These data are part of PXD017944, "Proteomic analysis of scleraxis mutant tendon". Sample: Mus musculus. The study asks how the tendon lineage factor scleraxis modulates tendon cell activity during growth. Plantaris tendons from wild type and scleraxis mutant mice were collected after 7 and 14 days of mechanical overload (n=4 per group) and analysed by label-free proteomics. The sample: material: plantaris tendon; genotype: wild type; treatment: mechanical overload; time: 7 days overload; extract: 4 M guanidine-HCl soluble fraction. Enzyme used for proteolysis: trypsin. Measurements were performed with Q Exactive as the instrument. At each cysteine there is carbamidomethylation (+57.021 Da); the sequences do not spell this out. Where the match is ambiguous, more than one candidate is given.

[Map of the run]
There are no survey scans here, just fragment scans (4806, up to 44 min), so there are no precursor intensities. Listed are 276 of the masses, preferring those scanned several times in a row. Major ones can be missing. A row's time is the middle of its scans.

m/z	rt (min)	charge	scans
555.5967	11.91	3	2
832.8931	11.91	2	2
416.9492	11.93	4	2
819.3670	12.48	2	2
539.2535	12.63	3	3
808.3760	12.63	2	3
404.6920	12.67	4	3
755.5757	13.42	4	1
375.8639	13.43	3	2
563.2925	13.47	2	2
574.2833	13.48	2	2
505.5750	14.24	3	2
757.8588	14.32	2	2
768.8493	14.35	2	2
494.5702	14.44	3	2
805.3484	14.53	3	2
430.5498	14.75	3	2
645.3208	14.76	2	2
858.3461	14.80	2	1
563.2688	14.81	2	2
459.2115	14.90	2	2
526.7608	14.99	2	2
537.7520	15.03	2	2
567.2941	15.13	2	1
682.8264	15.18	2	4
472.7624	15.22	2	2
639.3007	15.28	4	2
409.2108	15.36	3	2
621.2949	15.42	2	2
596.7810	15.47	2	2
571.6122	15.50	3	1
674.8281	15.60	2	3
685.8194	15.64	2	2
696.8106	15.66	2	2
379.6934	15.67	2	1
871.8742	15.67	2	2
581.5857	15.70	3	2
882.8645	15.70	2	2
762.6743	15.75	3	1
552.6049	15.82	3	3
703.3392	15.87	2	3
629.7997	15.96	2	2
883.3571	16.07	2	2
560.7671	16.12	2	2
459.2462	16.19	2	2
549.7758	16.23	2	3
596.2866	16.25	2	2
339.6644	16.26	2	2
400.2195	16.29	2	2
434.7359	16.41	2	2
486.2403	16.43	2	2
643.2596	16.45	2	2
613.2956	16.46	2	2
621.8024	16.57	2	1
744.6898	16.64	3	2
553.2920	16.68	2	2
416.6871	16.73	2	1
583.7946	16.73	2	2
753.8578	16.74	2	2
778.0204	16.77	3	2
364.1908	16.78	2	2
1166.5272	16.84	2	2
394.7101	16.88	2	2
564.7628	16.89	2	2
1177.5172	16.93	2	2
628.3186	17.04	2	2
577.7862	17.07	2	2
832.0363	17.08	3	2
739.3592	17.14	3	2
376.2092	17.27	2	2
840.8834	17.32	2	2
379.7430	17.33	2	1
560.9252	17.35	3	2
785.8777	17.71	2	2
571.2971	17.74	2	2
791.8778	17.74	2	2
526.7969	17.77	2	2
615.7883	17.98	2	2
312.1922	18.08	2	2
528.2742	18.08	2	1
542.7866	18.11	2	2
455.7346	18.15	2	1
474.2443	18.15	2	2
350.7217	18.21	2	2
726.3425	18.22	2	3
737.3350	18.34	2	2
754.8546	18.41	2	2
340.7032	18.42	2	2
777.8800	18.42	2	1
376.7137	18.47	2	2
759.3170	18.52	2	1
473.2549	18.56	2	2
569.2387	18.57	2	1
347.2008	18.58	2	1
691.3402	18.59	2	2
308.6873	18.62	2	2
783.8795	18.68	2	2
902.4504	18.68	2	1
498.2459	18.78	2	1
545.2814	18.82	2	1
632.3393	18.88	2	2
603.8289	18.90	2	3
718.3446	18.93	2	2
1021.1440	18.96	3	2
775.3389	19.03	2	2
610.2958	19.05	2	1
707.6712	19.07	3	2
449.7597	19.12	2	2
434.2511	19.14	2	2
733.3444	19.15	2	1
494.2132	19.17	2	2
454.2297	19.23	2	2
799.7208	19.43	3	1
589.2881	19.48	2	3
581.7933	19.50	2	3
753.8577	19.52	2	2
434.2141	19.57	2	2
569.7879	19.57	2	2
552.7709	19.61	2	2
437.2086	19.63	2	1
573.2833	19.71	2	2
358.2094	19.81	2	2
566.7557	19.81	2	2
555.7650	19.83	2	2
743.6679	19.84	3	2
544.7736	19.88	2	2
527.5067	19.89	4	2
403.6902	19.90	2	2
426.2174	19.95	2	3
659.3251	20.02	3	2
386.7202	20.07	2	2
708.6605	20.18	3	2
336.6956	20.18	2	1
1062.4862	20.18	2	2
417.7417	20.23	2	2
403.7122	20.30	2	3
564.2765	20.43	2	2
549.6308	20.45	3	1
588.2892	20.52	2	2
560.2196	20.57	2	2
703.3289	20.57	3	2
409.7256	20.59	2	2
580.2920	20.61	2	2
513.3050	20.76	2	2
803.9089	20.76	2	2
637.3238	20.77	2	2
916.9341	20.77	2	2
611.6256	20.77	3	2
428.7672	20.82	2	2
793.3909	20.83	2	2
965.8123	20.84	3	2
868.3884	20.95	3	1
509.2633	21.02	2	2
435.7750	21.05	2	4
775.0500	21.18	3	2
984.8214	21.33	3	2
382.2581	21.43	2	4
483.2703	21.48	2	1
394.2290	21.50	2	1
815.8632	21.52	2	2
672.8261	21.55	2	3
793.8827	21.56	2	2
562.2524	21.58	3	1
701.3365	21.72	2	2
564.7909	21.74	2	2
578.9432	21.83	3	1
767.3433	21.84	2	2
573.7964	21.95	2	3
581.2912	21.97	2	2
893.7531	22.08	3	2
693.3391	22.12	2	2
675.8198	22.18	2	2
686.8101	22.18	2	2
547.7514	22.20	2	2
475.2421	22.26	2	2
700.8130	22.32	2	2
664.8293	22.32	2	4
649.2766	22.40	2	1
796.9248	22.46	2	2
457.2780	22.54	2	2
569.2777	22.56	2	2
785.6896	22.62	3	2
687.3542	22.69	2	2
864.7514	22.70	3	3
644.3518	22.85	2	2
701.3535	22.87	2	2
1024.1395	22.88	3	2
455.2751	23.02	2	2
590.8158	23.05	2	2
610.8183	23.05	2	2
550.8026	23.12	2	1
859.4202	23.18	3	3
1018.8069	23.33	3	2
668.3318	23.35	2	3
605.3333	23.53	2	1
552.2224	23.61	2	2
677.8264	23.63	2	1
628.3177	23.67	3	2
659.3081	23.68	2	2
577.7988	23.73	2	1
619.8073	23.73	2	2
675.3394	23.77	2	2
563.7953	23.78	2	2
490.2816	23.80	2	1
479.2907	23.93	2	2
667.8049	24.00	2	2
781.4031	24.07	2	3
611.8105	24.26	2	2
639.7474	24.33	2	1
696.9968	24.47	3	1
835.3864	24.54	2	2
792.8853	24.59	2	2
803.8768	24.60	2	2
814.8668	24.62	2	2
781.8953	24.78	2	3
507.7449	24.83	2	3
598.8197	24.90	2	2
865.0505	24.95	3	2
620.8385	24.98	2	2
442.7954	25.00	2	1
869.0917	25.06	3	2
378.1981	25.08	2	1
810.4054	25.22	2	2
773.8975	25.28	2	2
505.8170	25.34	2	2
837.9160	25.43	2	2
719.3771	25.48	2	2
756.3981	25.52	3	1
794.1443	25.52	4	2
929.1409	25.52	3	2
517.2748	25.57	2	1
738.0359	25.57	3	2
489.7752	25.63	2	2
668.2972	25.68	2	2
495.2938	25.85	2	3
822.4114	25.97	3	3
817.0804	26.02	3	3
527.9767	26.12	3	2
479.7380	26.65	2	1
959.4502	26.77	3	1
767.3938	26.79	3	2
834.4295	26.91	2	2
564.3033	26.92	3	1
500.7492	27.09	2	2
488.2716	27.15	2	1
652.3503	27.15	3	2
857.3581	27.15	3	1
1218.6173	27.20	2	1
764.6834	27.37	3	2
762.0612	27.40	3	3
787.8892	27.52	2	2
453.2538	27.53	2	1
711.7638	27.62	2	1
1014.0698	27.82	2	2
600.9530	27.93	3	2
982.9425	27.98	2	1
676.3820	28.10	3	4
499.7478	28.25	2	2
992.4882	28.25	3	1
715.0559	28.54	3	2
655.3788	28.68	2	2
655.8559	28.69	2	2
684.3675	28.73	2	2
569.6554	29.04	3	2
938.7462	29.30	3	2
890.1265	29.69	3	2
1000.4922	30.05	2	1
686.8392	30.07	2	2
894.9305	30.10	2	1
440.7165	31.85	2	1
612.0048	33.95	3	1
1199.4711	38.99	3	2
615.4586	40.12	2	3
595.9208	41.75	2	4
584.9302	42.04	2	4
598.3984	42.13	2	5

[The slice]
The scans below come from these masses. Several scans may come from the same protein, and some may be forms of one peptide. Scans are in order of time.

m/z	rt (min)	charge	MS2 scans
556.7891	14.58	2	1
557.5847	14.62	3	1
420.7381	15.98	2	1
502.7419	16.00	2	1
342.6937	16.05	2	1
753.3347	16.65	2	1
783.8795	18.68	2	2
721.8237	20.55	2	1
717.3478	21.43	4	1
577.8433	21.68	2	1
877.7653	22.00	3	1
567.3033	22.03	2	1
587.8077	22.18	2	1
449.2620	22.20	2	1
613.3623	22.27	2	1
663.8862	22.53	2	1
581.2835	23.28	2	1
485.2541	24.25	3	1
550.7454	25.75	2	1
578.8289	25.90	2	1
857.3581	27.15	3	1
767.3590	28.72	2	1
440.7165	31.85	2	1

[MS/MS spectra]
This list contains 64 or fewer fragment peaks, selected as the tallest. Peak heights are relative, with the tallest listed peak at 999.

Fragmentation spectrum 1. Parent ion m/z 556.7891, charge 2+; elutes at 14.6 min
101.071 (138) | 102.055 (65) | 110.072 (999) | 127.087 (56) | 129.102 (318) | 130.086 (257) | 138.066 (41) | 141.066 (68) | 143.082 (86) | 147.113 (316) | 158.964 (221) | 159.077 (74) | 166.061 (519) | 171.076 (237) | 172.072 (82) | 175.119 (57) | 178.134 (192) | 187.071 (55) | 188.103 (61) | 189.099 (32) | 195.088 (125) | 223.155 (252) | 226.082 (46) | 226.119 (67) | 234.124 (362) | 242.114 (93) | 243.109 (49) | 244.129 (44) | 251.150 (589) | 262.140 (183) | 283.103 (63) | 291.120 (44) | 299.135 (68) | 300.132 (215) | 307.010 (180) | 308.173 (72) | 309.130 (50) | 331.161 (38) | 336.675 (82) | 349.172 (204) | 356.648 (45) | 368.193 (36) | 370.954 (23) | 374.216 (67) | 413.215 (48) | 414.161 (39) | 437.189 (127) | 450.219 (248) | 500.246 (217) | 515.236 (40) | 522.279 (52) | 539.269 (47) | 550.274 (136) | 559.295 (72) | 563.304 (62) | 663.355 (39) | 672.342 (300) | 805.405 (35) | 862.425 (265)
ID: LHGNQITSDK
Confidence: 99%
Interpreted peaks:
101.07,Imm-Q
110.07,Imm-H
129.10,y1-H2O
130.09,y1-NH3
147.11,y1
172.07,internal GN
195.09,internal HG
223.16,a2
243.11,internal NQ
244.13,y2-H2O
251.15,b2
262.14,y2
300.13,internal GNQ
308.17,b3
309.13,internal HGN
331.16,y3-H2O
349.17,y3
413.22,internal GNQI
437.19,internal HGNQ
450.22,y4
500.25,y9²⁺
522.28,a5
550.27,b5
563.30,y5
663.36,b6
805.41,y7
862.43,y8

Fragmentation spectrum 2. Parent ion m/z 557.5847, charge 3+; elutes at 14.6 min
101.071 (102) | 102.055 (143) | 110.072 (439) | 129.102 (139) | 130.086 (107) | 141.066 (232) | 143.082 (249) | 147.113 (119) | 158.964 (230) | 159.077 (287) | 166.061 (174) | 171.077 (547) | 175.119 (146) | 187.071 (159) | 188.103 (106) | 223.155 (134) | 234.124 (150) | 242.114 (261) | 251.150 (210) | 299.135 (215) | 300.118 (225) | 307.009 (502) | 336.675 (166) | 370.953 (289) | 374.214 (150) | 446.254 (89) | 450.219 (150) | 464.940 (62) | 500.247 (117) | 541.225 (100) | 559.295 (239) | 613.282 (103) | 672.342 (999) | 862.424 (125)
ID: GEP[Oxidation]GAP[Oxidation]GENGTP[Oxidation]GQAGAR
Confidence: 35%
Interpreted peaks:
101.07,Imm-Q
102.06,Imm-E
159.08,a2
175.12,y1
187.07,b2
242.11,internal P[Oxidation]GA
299.14,internal P[Oxidation]GQ
300.12,b3
336.68,y7²⁺
374.21,y4
541.23,b6
559.30,y6
613.28,y13-H2O²⁺
672.34,y7

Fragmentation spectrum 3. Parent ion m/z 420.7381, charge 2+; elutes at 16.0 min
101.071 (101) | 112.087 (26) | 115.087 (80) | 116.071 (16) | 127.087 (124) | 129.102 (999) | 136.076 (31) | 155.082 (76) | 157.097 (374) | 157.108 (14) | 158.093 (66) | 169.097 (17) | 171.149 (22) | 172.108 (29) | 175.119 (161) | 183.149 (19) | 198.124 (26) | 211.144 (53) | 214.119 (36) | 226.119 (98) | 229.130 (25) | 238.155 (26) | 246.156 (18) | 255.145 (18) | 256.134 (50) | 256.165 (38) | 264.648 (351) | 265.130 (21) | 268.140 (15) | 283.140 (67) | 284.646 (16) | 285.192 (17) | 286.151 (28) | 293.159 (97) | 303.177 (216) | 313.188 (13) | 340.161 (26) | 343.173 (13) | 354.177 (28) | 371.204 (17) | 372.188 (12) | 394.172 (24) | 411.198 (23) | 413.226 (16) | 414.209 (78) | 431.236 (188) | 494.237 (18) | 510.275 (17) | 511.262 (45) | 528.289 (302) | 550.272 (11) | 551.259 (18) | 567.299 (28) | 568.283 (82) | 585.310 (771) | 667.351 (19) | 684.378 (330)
ID: GVVGPQGAR
Confidence: 99%
Interpreted peaks:
101.07,Imm-Q
112.09,Imm-R-NH3
127.09,internal GP-CO
129.10,a2
155.08,internal GP
157.10,b2
157.11,y1-H2O
158.09,y1-NH3
175.12,y1
198.12,internal PQ-CO
226.12,internal PQ
229.13,y2-NH3
238.16,b3-H2O
246.16,y2
256.13,y5-NH3²⁺
256.17,b3
264.65,y5²⁺
283.14,internal GPQ
284.65,y6-NH3²⁺
285.19,a4
286.15,y3-NH3
293.16,y6²⁺
303.18,y3
313.19,b4
340.16,internal GPQG
354.18,internal PQGA
413.23,y4-H2O
414.21,y4-NH3
431.24,y4
511.26,y5-NH3
528.29,y5
568.28,y6-NH3
585.31,y6
667.35,y7-NH3
684.38,y7

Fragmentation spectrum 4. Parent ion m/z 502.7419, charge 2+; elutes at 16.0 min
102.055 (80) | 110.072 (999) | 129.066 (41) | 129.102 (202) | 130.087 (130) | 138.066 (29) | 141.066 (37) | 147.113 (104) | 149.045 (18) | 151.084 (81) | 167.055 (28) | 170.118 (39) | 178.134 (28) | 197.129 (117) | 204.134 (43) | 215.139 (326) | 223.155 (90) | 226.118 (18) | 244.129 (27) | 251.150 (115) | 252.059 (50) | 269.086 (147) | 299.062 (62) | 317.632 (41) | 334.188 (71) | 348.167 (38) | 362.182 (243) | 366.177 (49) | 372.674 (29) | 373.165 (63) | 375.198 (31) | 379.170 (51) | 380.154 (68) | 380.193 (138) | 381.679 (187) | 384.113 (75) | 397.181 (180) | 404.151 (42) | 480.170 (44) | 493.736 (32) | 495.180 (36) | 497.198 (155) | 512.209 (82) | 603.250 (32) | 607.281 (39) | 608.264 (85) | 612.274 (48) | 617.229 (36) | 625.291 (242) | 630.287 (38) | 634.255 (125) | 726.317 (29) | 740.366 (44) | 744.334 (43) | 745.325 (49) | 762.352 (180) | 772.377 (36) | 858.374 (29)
ID: ELHLDNNK with a sodium ion in place of a proton (+21.982 Da) (unlocalised)
Confidence: 90%
Interpreted peaks:
102.06,a1
110.07,Imm-H
129.10,y1-H2O
130.09,y1-NH3
147.11,y1
215.14,a2
223.16,internal LH-CO
244.13,y2-NH3
251.15,internal LH
252.06,internal D[Cation:Na]N
362.18,b3-H2O
372.67,b6²⁺
373.17,y6-NH3²⁺
375.20,y3
380.19,b3
381.68,y6²⁺
493.74,precursor-H2O²⁺
495.18,y4-NH3
512.21,y4
607.28,y5-H2O
608.26,y5-NH3
612.27,b5-H2O
625.29,y5
630.29,b5
726.32,b6-H2O
744.33,b6
745.33,y6-NH3
762.35,y6
858.37,b7

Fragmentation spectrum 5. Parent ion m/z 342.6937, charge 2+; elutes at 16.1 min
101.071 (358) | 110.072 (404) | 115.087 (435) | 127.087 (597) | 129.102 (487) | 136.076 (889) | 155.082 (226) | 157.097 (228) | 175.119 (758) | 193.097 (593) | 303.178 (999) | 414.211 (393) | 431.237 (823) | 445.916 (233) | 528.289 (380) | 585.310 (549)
Relative to scan 3, this peptide measures about 156.09 Da lighter. Recurring here: scan 3's y1, y3, y4, y5 and y6. Shifted by that mass: scan 3's b4 to 157.10 (b2 here).
ID: VGPQGAR
Confidence: 99%
Interpreted peaks:
101.07,Imm-Q
127.09,internal GP-CO
129.10,a2
155.08,internal GP
157.10,b2
175.12,y1
303.18,y3
414.21,y4-NH3
431.24,y4
528.29,y5
585.31,y6

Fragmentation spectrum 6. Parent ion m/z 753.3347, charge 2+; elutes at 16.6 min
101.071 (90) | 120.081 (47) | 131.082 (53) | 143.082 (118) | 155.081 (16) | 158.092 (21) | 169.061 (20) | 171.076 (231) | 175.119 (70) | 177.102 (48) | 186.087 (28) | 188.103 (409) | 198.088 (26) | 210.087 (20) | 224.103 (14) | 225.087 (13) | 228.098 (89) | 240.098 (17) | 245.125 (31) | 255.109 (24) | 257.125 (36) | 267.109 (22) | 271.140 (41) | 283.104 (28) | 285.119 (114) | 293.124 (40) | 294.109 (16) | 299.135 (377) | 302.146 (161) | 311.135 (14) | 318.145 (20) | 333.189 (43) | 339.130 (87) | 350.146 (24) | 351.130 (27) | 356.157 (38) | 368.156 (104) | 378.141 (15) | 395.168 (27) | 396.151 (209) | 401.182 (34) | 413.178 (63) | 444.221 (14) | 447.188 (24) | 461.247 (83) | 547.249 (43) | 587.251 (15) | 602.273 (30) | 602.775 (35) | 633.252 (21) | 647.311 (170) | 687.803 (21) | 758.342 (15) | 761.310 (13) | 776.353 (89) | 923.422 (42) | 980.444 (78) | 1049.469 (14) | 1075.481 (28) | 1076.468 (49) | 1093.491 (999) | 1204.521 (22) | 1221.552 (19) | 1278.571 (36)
ID: GGP[Oxidation]GQP[Oxidation]GFEGEQGTR
Confidence: 70%
Interpreted peaks:
101.07,Imm-Q
120.08,Imm-F
143.08,internal GP[Oxidation]-CO
158.09,y1-NH3
171.08,internal GP[Oxidation]
175.12,y1
186.09,internal GQ
210.09,b3-H2O
228.10,b3
257.13,a4
267.11,b4-H2O
285.12,b4
299.14,internal P[Oxidation]GQ
318.15,internal P[Oxidation]GF
333.19,y3
356.16,internal GP[Oxidation]GQ
395.17,b5-H2O
396.15,b5-NH3
413.18,b5
444.22,y4-NH3
447.19,internal P[Oxidation]GFE
461.25,y4
547.25,y10²⁺
602.27,y11-H2O²⁺
602.78,y11-H2O²⁺ isotope
633.25,internal P[Oxidation]GFEGE
647.31,y6
687.80,y13-NH3²⁺
758.34,y7-H2O
776.35,y7
923.42,y8
980.44,y9
1075.48,y10-H2O
1076.47,y10-NH3
1093.49,y10
1204.52,y11-NH3
1221.55,y11
1278.57,y12

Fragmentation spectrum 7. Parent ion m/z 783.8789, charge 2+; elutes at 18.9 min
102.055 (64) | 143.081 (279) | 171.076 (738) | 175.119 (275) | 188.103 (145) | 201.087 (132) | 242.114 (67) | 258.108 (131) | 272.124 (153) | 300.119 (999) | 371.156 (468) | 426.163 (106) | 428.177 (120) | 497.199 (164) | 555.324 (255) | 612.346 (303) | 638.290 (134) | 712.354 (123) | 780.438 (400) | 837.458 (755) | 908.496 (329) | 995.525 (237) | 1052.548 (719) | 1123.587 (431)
ID: GSP[Oxidation]GEAGSAGPAGPP[Oxidation]GLR
Confidence: 70%
Interpreted peaks:
102.06,Imm-E
143.08,internal P[Oxidation]G-CO
171.08,internal P[Oxidation]G
175.12,y1
201.09,internal SP[Oxidation]
258.11,b3
300.12,internal P[Oxidation]GE
371.16,internal P[Oxidation]GEA
426.16,b5-H2O
428.18,internal P[Oxidation]GEAG
497.20,b6-H2O
555.32,y5
612.35,y6
780.44,y8
837.46,y9
908.50,y10
995.53,y11
1052.55,y12
1123.59,y13

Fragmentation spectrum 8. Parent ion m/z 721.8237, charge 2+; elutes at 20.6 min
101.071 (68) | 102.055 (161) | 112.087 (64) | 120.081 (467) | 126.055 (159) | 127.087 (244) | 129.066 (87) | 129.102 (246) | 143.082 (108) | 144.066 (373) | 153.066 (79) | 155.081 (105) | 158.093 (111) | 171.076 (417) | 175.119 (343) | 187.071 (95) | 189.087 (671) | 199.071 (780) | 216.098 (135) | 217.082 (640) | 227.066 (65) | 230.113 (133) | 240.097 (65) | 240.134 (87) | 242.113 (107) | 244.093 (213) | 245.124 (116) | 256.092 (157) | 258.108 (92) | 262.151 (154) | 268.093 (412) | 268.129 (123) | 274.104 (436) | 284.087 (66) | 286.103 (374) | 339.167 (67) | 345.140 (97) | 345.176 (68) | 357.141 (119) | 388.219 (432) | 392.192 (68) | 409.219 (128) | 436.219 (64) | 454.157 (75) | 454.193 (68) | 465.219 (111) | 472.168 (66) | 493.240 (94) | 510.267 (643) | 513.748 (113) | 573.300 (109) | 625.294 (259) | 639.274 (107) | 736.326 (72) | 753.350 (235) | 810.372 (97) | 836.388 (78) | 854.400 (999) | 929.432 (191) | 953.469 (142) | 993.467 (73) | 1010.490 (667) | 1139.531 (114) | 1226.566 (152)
ID: DTSEGVTQDTFSR
Confidence: 99%
Interpreted peaks:
101.07,Imm-Q
102.06,Imm-E
112.09,Imm-R-NH3
120.08,Imm-F
158.09,y1-NH3
175.12,y1
187.07,internal EG
189.09,a2
199.07,b2-H2O
216.10,internal QD-CO
217.08,b2
230.11,internal TQ
244.09,internal QD
245.12,y2-NH3
256.09,internal SEG-H2O
262.15,y2
274.10,internal SEG
286.10,b3-H2O
345.14,internal TQD
392.19,y3-NH3
409.22,y3
472.17,b5-H2O
493.24,y4-NH3
510.27,y4
625.29,y5
736.33,y6-NH3
753.35,y6
836.39,y7-H2O
854.40,y7
953.47,y8
993.47,y9-NH3
1010.49,y9
1139.53,y10
1226.57,y11

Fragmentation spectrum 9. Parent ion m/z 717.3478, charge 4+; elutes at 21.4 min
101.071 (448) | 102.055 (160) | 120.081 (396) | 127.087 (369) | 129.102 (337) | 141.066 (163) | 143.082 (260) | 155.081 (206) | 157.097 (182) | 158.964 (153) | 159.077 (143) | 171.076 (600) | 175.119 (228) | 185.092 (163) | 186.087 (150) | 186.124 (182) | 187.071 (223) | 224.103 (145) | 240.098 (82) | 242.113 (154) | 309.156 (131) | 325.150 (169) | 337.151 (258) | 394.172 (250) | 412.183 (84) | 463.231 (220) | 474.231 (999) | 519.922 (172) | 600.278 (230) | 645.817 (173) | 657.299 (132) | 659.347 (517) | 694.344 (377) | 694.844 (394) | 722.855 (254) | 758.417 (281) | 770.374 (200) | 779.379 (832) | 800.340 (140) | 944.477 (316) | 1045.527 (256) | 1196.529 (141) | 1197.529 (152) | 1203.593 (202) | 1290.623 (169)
ID: GEQGPAGPP[Oxidation]GFQGLP[Oxidation]GPSGTTGEVGKP[Oxidation]GER
Confidence: 35%
Interpreted peaks:
101.07,Imm-Q
102.06,Imm-E
120.08,Imm-F
127.09,internal GP-CO
129.10,internal VG-CO
143.08,internal P[Oxidation]G-CO
155.08,internal GP
157.10,internal VG
159.08,a2
171.08,internal P[Oxidation]G
175.12,y1
185.09,internal PS
186.09,internal QG
186.12,internal GK
187.07,b2
224.10,internal GPS-H2O
242.11,internal GPS
325.15,internal GPP[Oxidation]G
412.18,internal EQGP
463.23,y14³⁺
474.23,y4
519.92,y16³⁺
600.28,internal PP[Oxidation]GFQG
645.82,y13²⁺
659.35,y6
694.34,y14²⁺
694.84,y14²⁺ isotope
722.86,y15²⁺
758.42,y7
770.37,y16-H2O²⁺
779.38,y16²⁺
944.48,y9
1045.53,y10
1196.53,b13
1197.53,b13 isotope
1203.59,y12
1290.62,y13

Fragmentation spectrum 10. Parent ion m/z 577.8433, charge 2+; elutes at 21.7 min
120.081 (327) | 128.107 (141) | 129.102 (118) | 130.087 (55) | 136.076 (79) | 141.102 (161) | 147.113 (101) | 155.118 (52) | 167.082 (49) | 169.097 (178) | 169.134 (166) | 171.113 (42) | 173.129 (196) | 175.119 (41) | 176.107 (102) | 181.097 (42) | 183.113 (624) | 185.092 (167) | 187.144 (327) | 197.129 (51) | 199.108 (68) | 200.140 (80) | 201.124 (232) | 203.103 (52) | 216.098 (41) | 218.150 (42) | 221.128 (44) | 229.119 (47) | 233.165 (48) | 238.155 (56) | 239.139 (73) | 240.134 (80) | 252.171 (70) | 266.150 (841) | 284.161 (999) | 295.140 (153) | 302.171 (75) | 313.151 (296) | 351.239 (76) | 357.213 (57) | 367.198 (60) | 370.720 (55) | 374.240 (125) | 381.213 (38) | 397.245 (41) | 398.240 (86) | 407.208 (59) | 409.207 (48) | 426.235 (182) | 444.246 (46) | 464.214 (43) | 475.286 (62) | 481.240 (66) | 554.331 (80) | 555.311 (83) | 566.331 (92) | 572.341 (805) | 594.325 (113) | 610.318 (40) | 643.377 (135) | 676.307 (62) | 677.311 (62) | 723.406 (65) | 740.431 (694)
ID: VTTIPAPTNLK
Confidence: 99%
Interpreted peaks:
129.10,y1-H2O
130.09,y1-NH3
141.10,internal PA-CO
147.11,y1
169.10,internal PA
171.11,internal PT-CO
173.13,a2
181.10,internal PT-H2O
183.11,b2-H2O
185.09,internal TT-H2O
199.11,internal PT
201.12,b2
203.10,internal TT
216.10,internal TN
266.15,internal PAP
284.16,b3-H2O
295.14,internal PTN-H2O
302.17,b3
313.15,internal PTN
357.21,y3-NH3
367.20,internal PAPT
370.72,y7²⁺
374.24,y3
397.25,b4-H2O
426.24,internal PTNL
475.29,y4
481.24,internal PAPTN
554.33,y5-H2O
555.31,y5-NH3
572.34,y5
594.33,internal PAPTNL
643.38,y6
723.41,y7-NH3
740.43,y7

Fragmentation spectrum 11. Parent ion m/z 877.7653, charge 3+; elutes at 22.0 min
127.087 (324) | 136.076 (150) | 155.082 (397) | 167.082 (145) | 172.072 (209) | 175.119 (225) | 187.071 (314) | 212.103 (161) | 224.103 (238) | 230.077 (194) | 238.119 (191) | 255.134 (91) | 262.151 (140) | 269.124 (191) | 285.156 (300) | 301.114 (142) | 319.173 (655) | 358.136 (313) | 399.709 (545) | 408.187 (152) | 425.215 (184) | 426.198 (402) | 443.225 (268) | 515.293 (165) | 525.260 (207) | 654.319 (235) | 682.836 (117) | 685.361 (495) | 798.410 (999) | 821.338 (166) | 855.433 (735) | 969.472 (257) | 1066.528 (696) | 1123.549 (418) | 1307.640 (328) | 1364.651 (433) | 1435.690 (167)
ID: GENGIVGPTGSVGAAGPSGPNGP[Oxidation]P[Oxidation]GPVGSR
Confidence: 75%
Interpreted peaks:
127.09,internal GP-CO
155.08,internal GP
172.07,internal NG
175.12,y1
187.07,b2
212.10,internal PN
262.15,y2
269.12,internal GPN
285.16,internal NGI
301.11,b3
319.17,y3
358.14,b4
399.71,y8²⁺
515.29,y5
525.26,y11-NH3²⁺
654.32,y14²⁺
682.84,y15²⁺
685.36,y7
798.41,y8
855.43,y9
969.47,b11
1066.53,y11
1123.55,y12
1307.64,y14
1364.65,y15
1435.69,y16

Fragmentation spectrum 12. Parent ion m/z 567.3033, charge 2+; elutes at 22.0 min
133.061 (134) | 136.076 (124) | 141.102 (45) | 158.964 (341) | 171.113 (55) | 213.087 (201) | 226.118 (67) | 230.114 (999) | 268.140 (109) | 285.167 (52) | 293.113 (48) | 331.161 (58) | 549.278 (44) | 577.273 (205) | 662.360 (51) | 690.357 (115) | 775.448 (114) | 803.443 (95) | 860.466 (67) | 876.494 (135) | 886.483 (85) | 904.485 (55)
ID: QRYEILTPN
Confidence: 99%
Interpreted peaks:
133.06,y1
136.08,Imm-Y
213.09,y2-NH3
230.11,y2
268.14,b2-NH3
285.17,b2
293.11,internal YE
331.16,y3
549.28,a4
577.27,b4
662.36,a5
690.36,b5
775.45,a6
803.44,b6
876.49,a7
886.48,b7-H2O
904.49,b7

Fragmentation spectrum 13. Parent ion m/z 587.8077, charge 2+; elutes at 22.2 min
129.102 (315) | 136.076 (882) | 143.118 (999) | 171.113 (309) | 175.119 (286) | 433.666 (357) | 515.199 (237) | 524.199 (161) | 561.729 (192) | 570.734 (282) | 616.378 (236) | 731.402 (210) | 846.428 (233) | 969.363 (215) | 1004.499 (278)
ID: GLGTDDNTLIR
Confidence: 95%
Interpreted peaks:
143.12,a2
171.11,b2
175.12,y1
616.38,y5
731.40,y6
846.43,y7
1004.50,y9

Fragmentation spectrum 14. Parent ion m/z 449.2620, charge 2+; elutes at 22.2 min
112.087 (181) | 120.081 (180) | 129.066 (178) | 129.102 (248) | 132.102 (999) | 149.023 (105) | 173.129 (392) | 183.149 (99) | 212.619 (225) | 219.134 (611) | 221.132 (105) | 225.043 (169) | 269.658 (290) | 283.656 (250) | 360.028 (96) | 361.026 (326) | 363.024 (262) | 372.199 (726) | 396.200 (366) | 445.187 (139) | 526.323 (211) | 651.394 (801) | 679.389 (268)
ID: no confident match

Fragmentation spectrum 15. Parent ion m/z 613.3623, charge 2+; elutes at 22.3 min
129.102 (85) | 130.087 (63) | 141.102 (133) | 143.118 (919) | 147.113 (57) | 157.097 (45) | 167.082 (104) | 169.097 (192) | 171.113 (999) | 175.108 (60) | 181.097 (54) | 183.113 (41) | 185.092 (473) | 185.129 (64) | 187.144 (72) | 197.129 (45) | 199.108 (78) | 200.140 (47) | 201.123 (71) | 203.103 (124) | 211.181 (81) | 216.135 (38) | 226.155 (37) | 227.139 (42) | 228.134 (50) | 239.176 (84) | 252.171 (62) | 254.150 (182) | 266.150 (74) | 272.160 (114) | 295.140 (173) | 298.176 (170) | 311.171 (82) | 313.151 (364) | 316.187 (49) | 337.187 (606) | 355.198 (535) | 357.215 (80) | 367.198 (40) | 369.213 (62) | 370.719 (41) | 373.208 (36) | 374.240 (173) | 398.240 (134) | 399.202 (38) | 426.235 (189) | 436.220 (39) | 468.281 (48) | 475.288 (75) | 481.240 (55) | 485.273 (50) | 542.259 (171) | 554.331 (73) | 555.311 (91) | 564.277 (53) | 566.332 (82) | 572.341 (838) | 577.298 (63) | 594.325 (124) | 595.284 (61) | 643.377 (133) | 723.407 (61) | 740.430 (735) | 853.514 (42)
Compared with scan 10, this peptide measures about 71.04 Da heavier. Shared peaks include that scan's y1, y3, y4, y5, y6, y7 and y7²⁺. Shifted by that mass: scan 10's b2 to 272.16 (b3 here), b3 to 373.21 (b4 here).
ID: AVTTIPAPTNLK
Confidence: 99%
Interpreted peaks:
129.10,y1-H2O
130.09,y1-NH3
141.10,internal PA-CO
143.12,a2
147.11,y1
169.10,internal PA
171.11,b2
175.11,internal TT-CO
181.10,internal PT-H2O
183.11,internal VT-H2O
185.09,internal TT-H2O
199.11,internal PT
200.14,internal NL-CO
201.12,internal VT
203.10,internal TT
228.13,internal NL
254.15,b3-H2O
266.15,internal PAP
272.16,b3
295.14,internal PTN-H2O
298.18,internal TTI-H2O
313.15,internal PTN
316.19,internal TTI
355.20,b4-H2O
357.22,y3-NH3
367.20,internal PAPT
370.72,y7²⁺
373.21,b4
374.24,y3
426.24,internal PTNL
468.28,b5-H2O
475.29,y4
481.24,internal PAPTN
554.33,y5-H2O
555.31,y5-NH3
572.34,y5
594.33,internal PAPTNL
643.38,y6
723.41,y7-NH3
740.43,y7
853.51,y8

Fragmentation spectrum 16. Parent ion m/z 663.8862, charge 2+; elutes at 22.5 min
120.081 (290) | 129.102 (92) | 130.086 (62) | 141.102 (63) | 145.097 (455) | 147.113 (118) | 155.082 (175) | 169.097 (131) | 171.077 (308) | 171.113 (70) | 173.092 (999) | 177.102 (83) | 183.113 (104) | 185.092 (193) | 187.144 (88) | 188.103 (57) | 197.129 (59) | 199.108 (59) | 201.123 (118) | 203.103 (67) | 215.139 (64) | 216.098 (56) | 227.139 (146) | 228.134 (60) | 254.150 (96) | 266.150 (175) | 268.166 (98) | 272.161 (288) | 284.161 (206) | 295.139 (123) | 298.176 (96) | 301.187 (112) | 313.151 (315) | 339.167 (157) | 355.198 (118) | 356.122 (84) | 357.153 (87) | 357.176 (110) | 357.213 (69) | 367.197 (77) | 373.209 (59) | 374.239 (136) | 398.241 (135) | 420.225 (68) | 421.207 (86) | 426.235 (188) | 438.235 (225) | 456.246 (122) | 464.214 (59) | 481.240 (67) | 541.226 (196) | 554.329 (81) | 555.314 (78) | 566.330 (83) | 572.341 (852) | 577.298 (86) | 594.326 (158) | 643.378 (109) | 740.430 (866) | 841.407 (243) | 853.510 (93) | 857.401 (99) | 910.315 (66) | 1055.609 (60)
Relative to scan 15, this peptide measures about 101.05 Da heavier. Recurring here: scan 15's y1, y3, y5, y6, y7 and y8. Moved by the same mass: scan 15's b2 to 272.16 (b3 here), b3 to 373.21 (b4 here).
ID: TAVTTIPAPTNLK
Confidence: 99%
Interpreted peaks:
129.10,y1-H2O
130.09,y1-NH3
141.10,internal PA-CO
145.10,a2
147.11,y1
155.08,b2-H2O
169.10,internal PA
171.11,internal AV
173.09,b2
183.11,internal VT-H2O
185.09,internal TT-H2O
187.14,internal TI-CO
188.10,internal TN-CO
197.13,internal TI-H2O
199.11,internal PT
201.12,internal VT
203.10,internal TT
215.14,internal TI
216.10,internal TN
228.13,internal NL
254.15,b3-H2O
266.15,internal PAP
272.16,b3
295.14,internal PTN-H2O
313.15,internal PTN
355.20,b4-H2O
357.21,y3-NH3
367.20,internal PAPT
373.21,b4
374.24,y3
426.24,internal PTNL
456.25,b5-H2O
481.24,internal PAPTN
554.33,y5-H2O
555.31,y5-NH3
572.34,y5
594.33,internal PAPTNL
643.38,y6
740.43,y7
853.51,y8
1055.61,y10

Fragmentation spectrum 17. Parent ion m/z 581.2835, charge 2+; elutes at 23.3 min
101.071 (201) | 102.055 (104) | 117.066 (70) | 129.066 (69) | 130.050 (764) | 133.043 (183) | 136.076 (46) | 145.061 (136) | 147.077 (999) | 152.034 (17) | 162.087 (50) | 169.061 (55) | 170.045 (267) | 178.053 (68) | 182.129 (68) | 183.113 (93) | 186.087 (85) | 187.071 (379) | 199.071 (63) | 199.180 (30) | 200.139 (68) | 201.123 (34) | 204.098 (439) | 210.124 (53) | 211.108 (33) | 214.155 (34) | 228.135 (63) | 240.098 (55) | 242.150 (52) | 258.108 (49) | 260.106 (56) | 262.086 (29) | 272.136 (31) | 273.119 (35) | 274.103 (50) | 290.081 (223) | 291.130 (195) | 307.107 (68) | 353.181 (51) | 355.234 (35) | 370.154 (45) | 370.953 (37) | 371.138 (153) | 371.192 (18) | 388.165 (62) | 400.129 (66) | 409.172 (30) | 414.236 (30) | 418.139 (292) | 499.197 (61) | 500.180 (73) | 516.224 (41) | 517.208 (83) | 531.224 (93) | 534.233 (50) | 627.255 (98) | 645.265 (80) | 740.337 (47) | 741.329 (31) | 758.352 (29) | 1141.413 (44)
ID: QVCEQLISGQ
Confidence: 99%
Interpreted peaks:
101.07,a1
102.06,Imm-E
117.07,internal SG-CO
129.07,y1-H2O
130.05,y1-NH3
133.04,Imm-C(cam)
145.06,internal SG
147.08,y1
183.11,internal IS-H2O
186.09,y2-H2O
187.07,y2-NH3
200.14,a2
201.12,internal IS
204.10,y2
210.12,b2-H2O
211.11,b2-NH3
214.16,internal QL-CO
228.14,b2
240.10,internal EQ-H2O
242.15,internal QL
258.11,internal EQ
260.11,internal VC
262.09,internal CE-CO
273.12,y3-H2O
274.10,y3-NH3
290.08,internal CE
291.13,y3
353.18,internal EQL-H2O
355.23,internal QLI
370.15,b3-H2O
371.14,b3-NH3
371.19,internal EQL
388.17,b3
400.13,internal CEQ-H2O
418.14,internal CEQ
499.20,b4-H2O
500.18,b4-NH3
517.21,b4
531.22,internal CEQL
627.26,b5-H2O
645.27,b5
740.34,b6-H2O
741.33,b6-NH3
758.35,b6

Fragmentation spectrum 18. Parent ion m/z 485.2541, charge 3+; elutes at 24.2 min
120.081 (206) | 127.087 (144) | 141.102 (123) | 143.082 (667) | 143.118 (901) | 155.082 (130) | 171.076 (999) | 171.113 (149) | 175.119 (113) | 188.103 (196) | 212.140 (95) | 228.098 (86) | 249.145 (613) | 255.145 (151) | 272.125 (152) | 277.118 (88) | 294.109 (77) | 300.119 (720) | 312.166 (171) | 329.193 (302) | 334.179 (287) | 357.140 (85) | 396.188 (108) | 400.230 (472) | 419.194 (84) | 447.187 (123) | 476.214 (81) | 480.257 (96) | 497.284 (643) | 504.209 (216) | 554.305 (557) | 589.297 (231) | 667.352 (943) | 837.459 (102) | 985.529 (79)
ID: GLP[Oxidation]GEFGLP[Oxidation]GPAGPR
Confidence: 70%
Interpreted peaks:
120.08,Imm-F
127.09,internal GP-CO
143.08,internal P[Oxidation]G-CO
143.12,a2
155.08,internal GP
171.08,internal P[Oxidation]G
171.11,b2
175.12,y1
249.15,y5²⁺
255.15,y2-NH3
277.12,internal EF
300.12,internal P[Oxidation]GE
312.17,y3-NH3
329.19,y3
334.18,y7²⁺
396.19,internal P[Oxidation]GPAG
400.23,y4
447.19,internal P[Oxidation]GEF
480.26,y5-NH3
497.28,y5
504.21,internal P[Oxidation]GEFG
554.31,y6
667.35,y7
837.46,y9

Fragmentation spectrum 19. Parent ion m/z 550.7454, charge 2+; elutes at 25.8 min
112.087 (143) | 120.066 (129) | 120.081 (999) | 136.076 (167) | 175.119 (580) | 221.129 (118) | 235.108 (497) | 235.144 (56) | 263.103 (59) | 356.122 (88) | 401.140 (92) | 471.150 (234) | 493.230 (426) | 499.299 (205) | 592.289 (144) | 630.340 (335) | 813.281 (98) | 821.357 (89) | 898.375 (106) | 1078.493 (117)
ID: unassigned

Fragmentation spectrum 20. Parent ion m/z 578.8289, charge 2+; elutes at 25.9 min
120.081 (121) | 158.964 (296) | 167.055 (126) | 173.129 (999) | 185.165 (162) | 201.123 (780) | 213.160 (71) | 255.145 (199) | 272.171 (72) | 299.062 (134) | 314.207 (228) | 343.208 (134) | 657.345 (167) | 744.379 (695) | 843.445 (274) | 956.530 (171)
ID: SLLVSWQAPR
Confidence: 99%
Interpreted peaks:
173.13,a2
185.17,internal LV-CO
201.12,b2
213.16,internal LV
255.15,y2-NH3
272.17,y2
314.21,b3
343.21,y3
657.35,y5
744.38,y6
843.45,y7
956.53,y8

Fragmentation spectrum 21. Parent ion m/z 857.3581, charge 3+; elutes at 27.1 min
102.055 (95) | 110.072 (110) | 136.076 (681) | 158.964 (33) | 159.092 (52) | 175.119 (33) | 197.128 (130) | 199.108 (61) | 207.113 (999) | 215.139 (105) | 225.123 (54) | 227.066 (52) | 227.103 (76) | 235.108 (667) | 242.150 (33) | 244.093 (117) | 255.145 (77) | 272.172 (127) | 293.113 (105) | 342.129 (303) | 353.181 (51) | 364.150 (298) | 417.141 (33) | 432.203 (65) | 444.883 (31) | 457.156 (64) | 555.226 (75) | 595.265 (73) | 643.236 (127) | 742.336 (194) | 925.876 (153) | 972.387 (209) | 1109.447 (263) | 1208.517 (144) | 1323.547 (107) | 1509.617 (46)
ID: AYEIQDPEDWDVHDDFYCPR
Confidence: 99%
Interpreted peaks:
102.06,Imm-E
110.07,Imm-H
136.08,Imm-Y
159.09,Imm-W
175.12,y1
199.11,internal PE-CO
207.11,a2
227.10,internal PE
235.11,b2
242.15,internal IQ
244.09,internal QD
255.15,y2-NH3
272.17,y2
293.11,internal YE
342.13,internal DPE
364.15,b3
417.14,internal DWD
432.20,y3
457.16,internal DPED
555.23,y8²⁺
595.27,y4
643.24,internal PEDWD
742.34,y5
925.88,y14²⁺
972.39,y7
1109.45,y8
1208.52,y9
1323.55,y10
1509.62,y11

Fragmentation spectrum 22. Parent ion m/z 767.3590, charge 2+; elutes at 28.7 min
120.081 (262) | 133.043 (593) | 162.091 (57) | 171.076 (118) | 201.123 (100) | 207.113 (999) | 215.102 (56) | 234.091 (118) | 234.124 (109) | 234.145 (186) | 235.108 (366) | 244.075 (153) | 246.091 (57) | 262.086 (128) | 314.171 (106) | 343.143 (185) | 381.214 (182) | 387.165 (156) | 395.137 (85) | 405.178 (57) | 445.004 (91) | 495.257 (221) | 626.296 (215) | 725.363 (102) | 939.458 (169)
ID: SFCTVVDVMNFSK
Confidence: 99%
Interpreted peaks:
120.08,Imm-F
133.04,Imm-C(cam)
201.12,internal TV
207.11,a2
215.10,internal VD
234.09,internal CT-CO
234.15,y2
235.11,b2
244.08,internal CT-H2O
246.09,internal MN
262.09,internal CT
314.17,internal VVD
381.21,y3
395.14,b3
495.26,y4
626.30,y5
725.36,y6
939.46,y8

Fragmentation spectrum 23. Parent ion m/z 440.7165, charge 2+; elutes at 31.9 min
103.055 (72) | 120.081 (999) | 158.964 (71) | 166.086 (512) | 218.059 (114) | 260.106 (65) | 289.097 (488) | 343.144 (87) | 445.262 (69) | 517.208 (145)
ID: CGALDVVF
Confidence: 99%
Interpreted peaks:
120.08,Imm-F
166.09,y1
218.06,b2
289.10,b3
517.21,b5

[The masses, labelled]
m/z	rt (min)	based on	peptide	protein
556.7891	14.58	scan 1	LHGNQITSDK	Fmod
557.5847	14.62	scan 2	GEP[Oxidation]GAP[Oxidation]GENGTP[Oxidation]GQAGAR (only a guess)	Col1a2, if the peptide is right
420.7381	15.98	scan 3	GVVGPQGAR	Col1a2
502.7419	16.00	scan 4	ELHLDNNK plus a sodium ion in place of a proton (+21.982 Da), site not determined	Bgn (or a close relative)
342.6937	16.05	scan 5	VGPQGAR	Col1a2
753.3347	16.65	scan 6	GGP[Oxidation]GQP[Oxidation]GFEGEQGTR (uncertain)	Col6a3, if the peptide is right
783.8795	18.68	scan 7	GSP[Oxidation]GEAGSAGPAGPP[Oxidation]GLR (uncertain)	Col1a2, if the peptide is right
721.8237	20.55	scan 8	DTSEGVTQDTFSR	Col6a3
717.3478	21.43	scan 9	GEQGPAGPP[Oxidation]GFQGLP[Oxidation]GPSGTTGEVGKP[Oxidation]GER (only a guess)	Col1a2, if the peptide is right
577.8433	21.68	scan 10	VTTIPAPTNLK	a variant or close relative of Fn1
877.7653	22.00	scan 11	GENGIVGPTGSVGAAGPSGPNGP[Oxidation]P[Oxidation]GPVGSR (uncertain)	Col1a2, if the peptide is right
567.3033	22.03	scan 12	QRYEILTPN	Myh9 (or a close relative)
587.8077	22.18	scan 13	GLGTDDNTLIR	Anxa4
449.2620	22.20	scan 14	unassigned	-
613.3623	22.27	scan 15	AVTTIPAPTNLK	a variant or close relative of Fn1
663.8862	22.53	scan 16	TAVTTIPAPTNLK	a variant or close relative of Fn1
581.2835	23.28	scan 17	QVCEQLISGQ	Col12a1
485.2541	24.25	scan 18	GLP[Oxidation]GEFGLP[Oxidation]GPAGPR (uncertain)	Col1a2, if the peptide is right
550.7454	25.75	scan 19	unassigned	-
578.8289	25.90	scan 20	SLLVSWQAPR	Fn1
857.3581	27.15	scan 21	AYEIQDPEDWDVHDDFYCPR	Kera
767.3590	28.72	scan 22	SFCTVVDVMNFSK	Fmod
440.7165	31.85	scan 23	CGALDVVF	Col6a2

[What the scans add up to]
- Scans 1 and 22: 2 peptides of Fibromodulin (Fmod, P50608). These scans cover residues 136-145 and 332-344 of its 376 residues.
- Scans 3 and 5: 2 peptides of Collagen alpha-2(I) chain (Col1a2, Q01149). These scans cover residues 163-171 of its 1372 residues. Scans 2, 7, 9, 11 and 18 may belong here too.
- Scans 10, 15, 16 and 20: 4 peptides of Fibronectin (Fn1, P11276) or of its close relatives.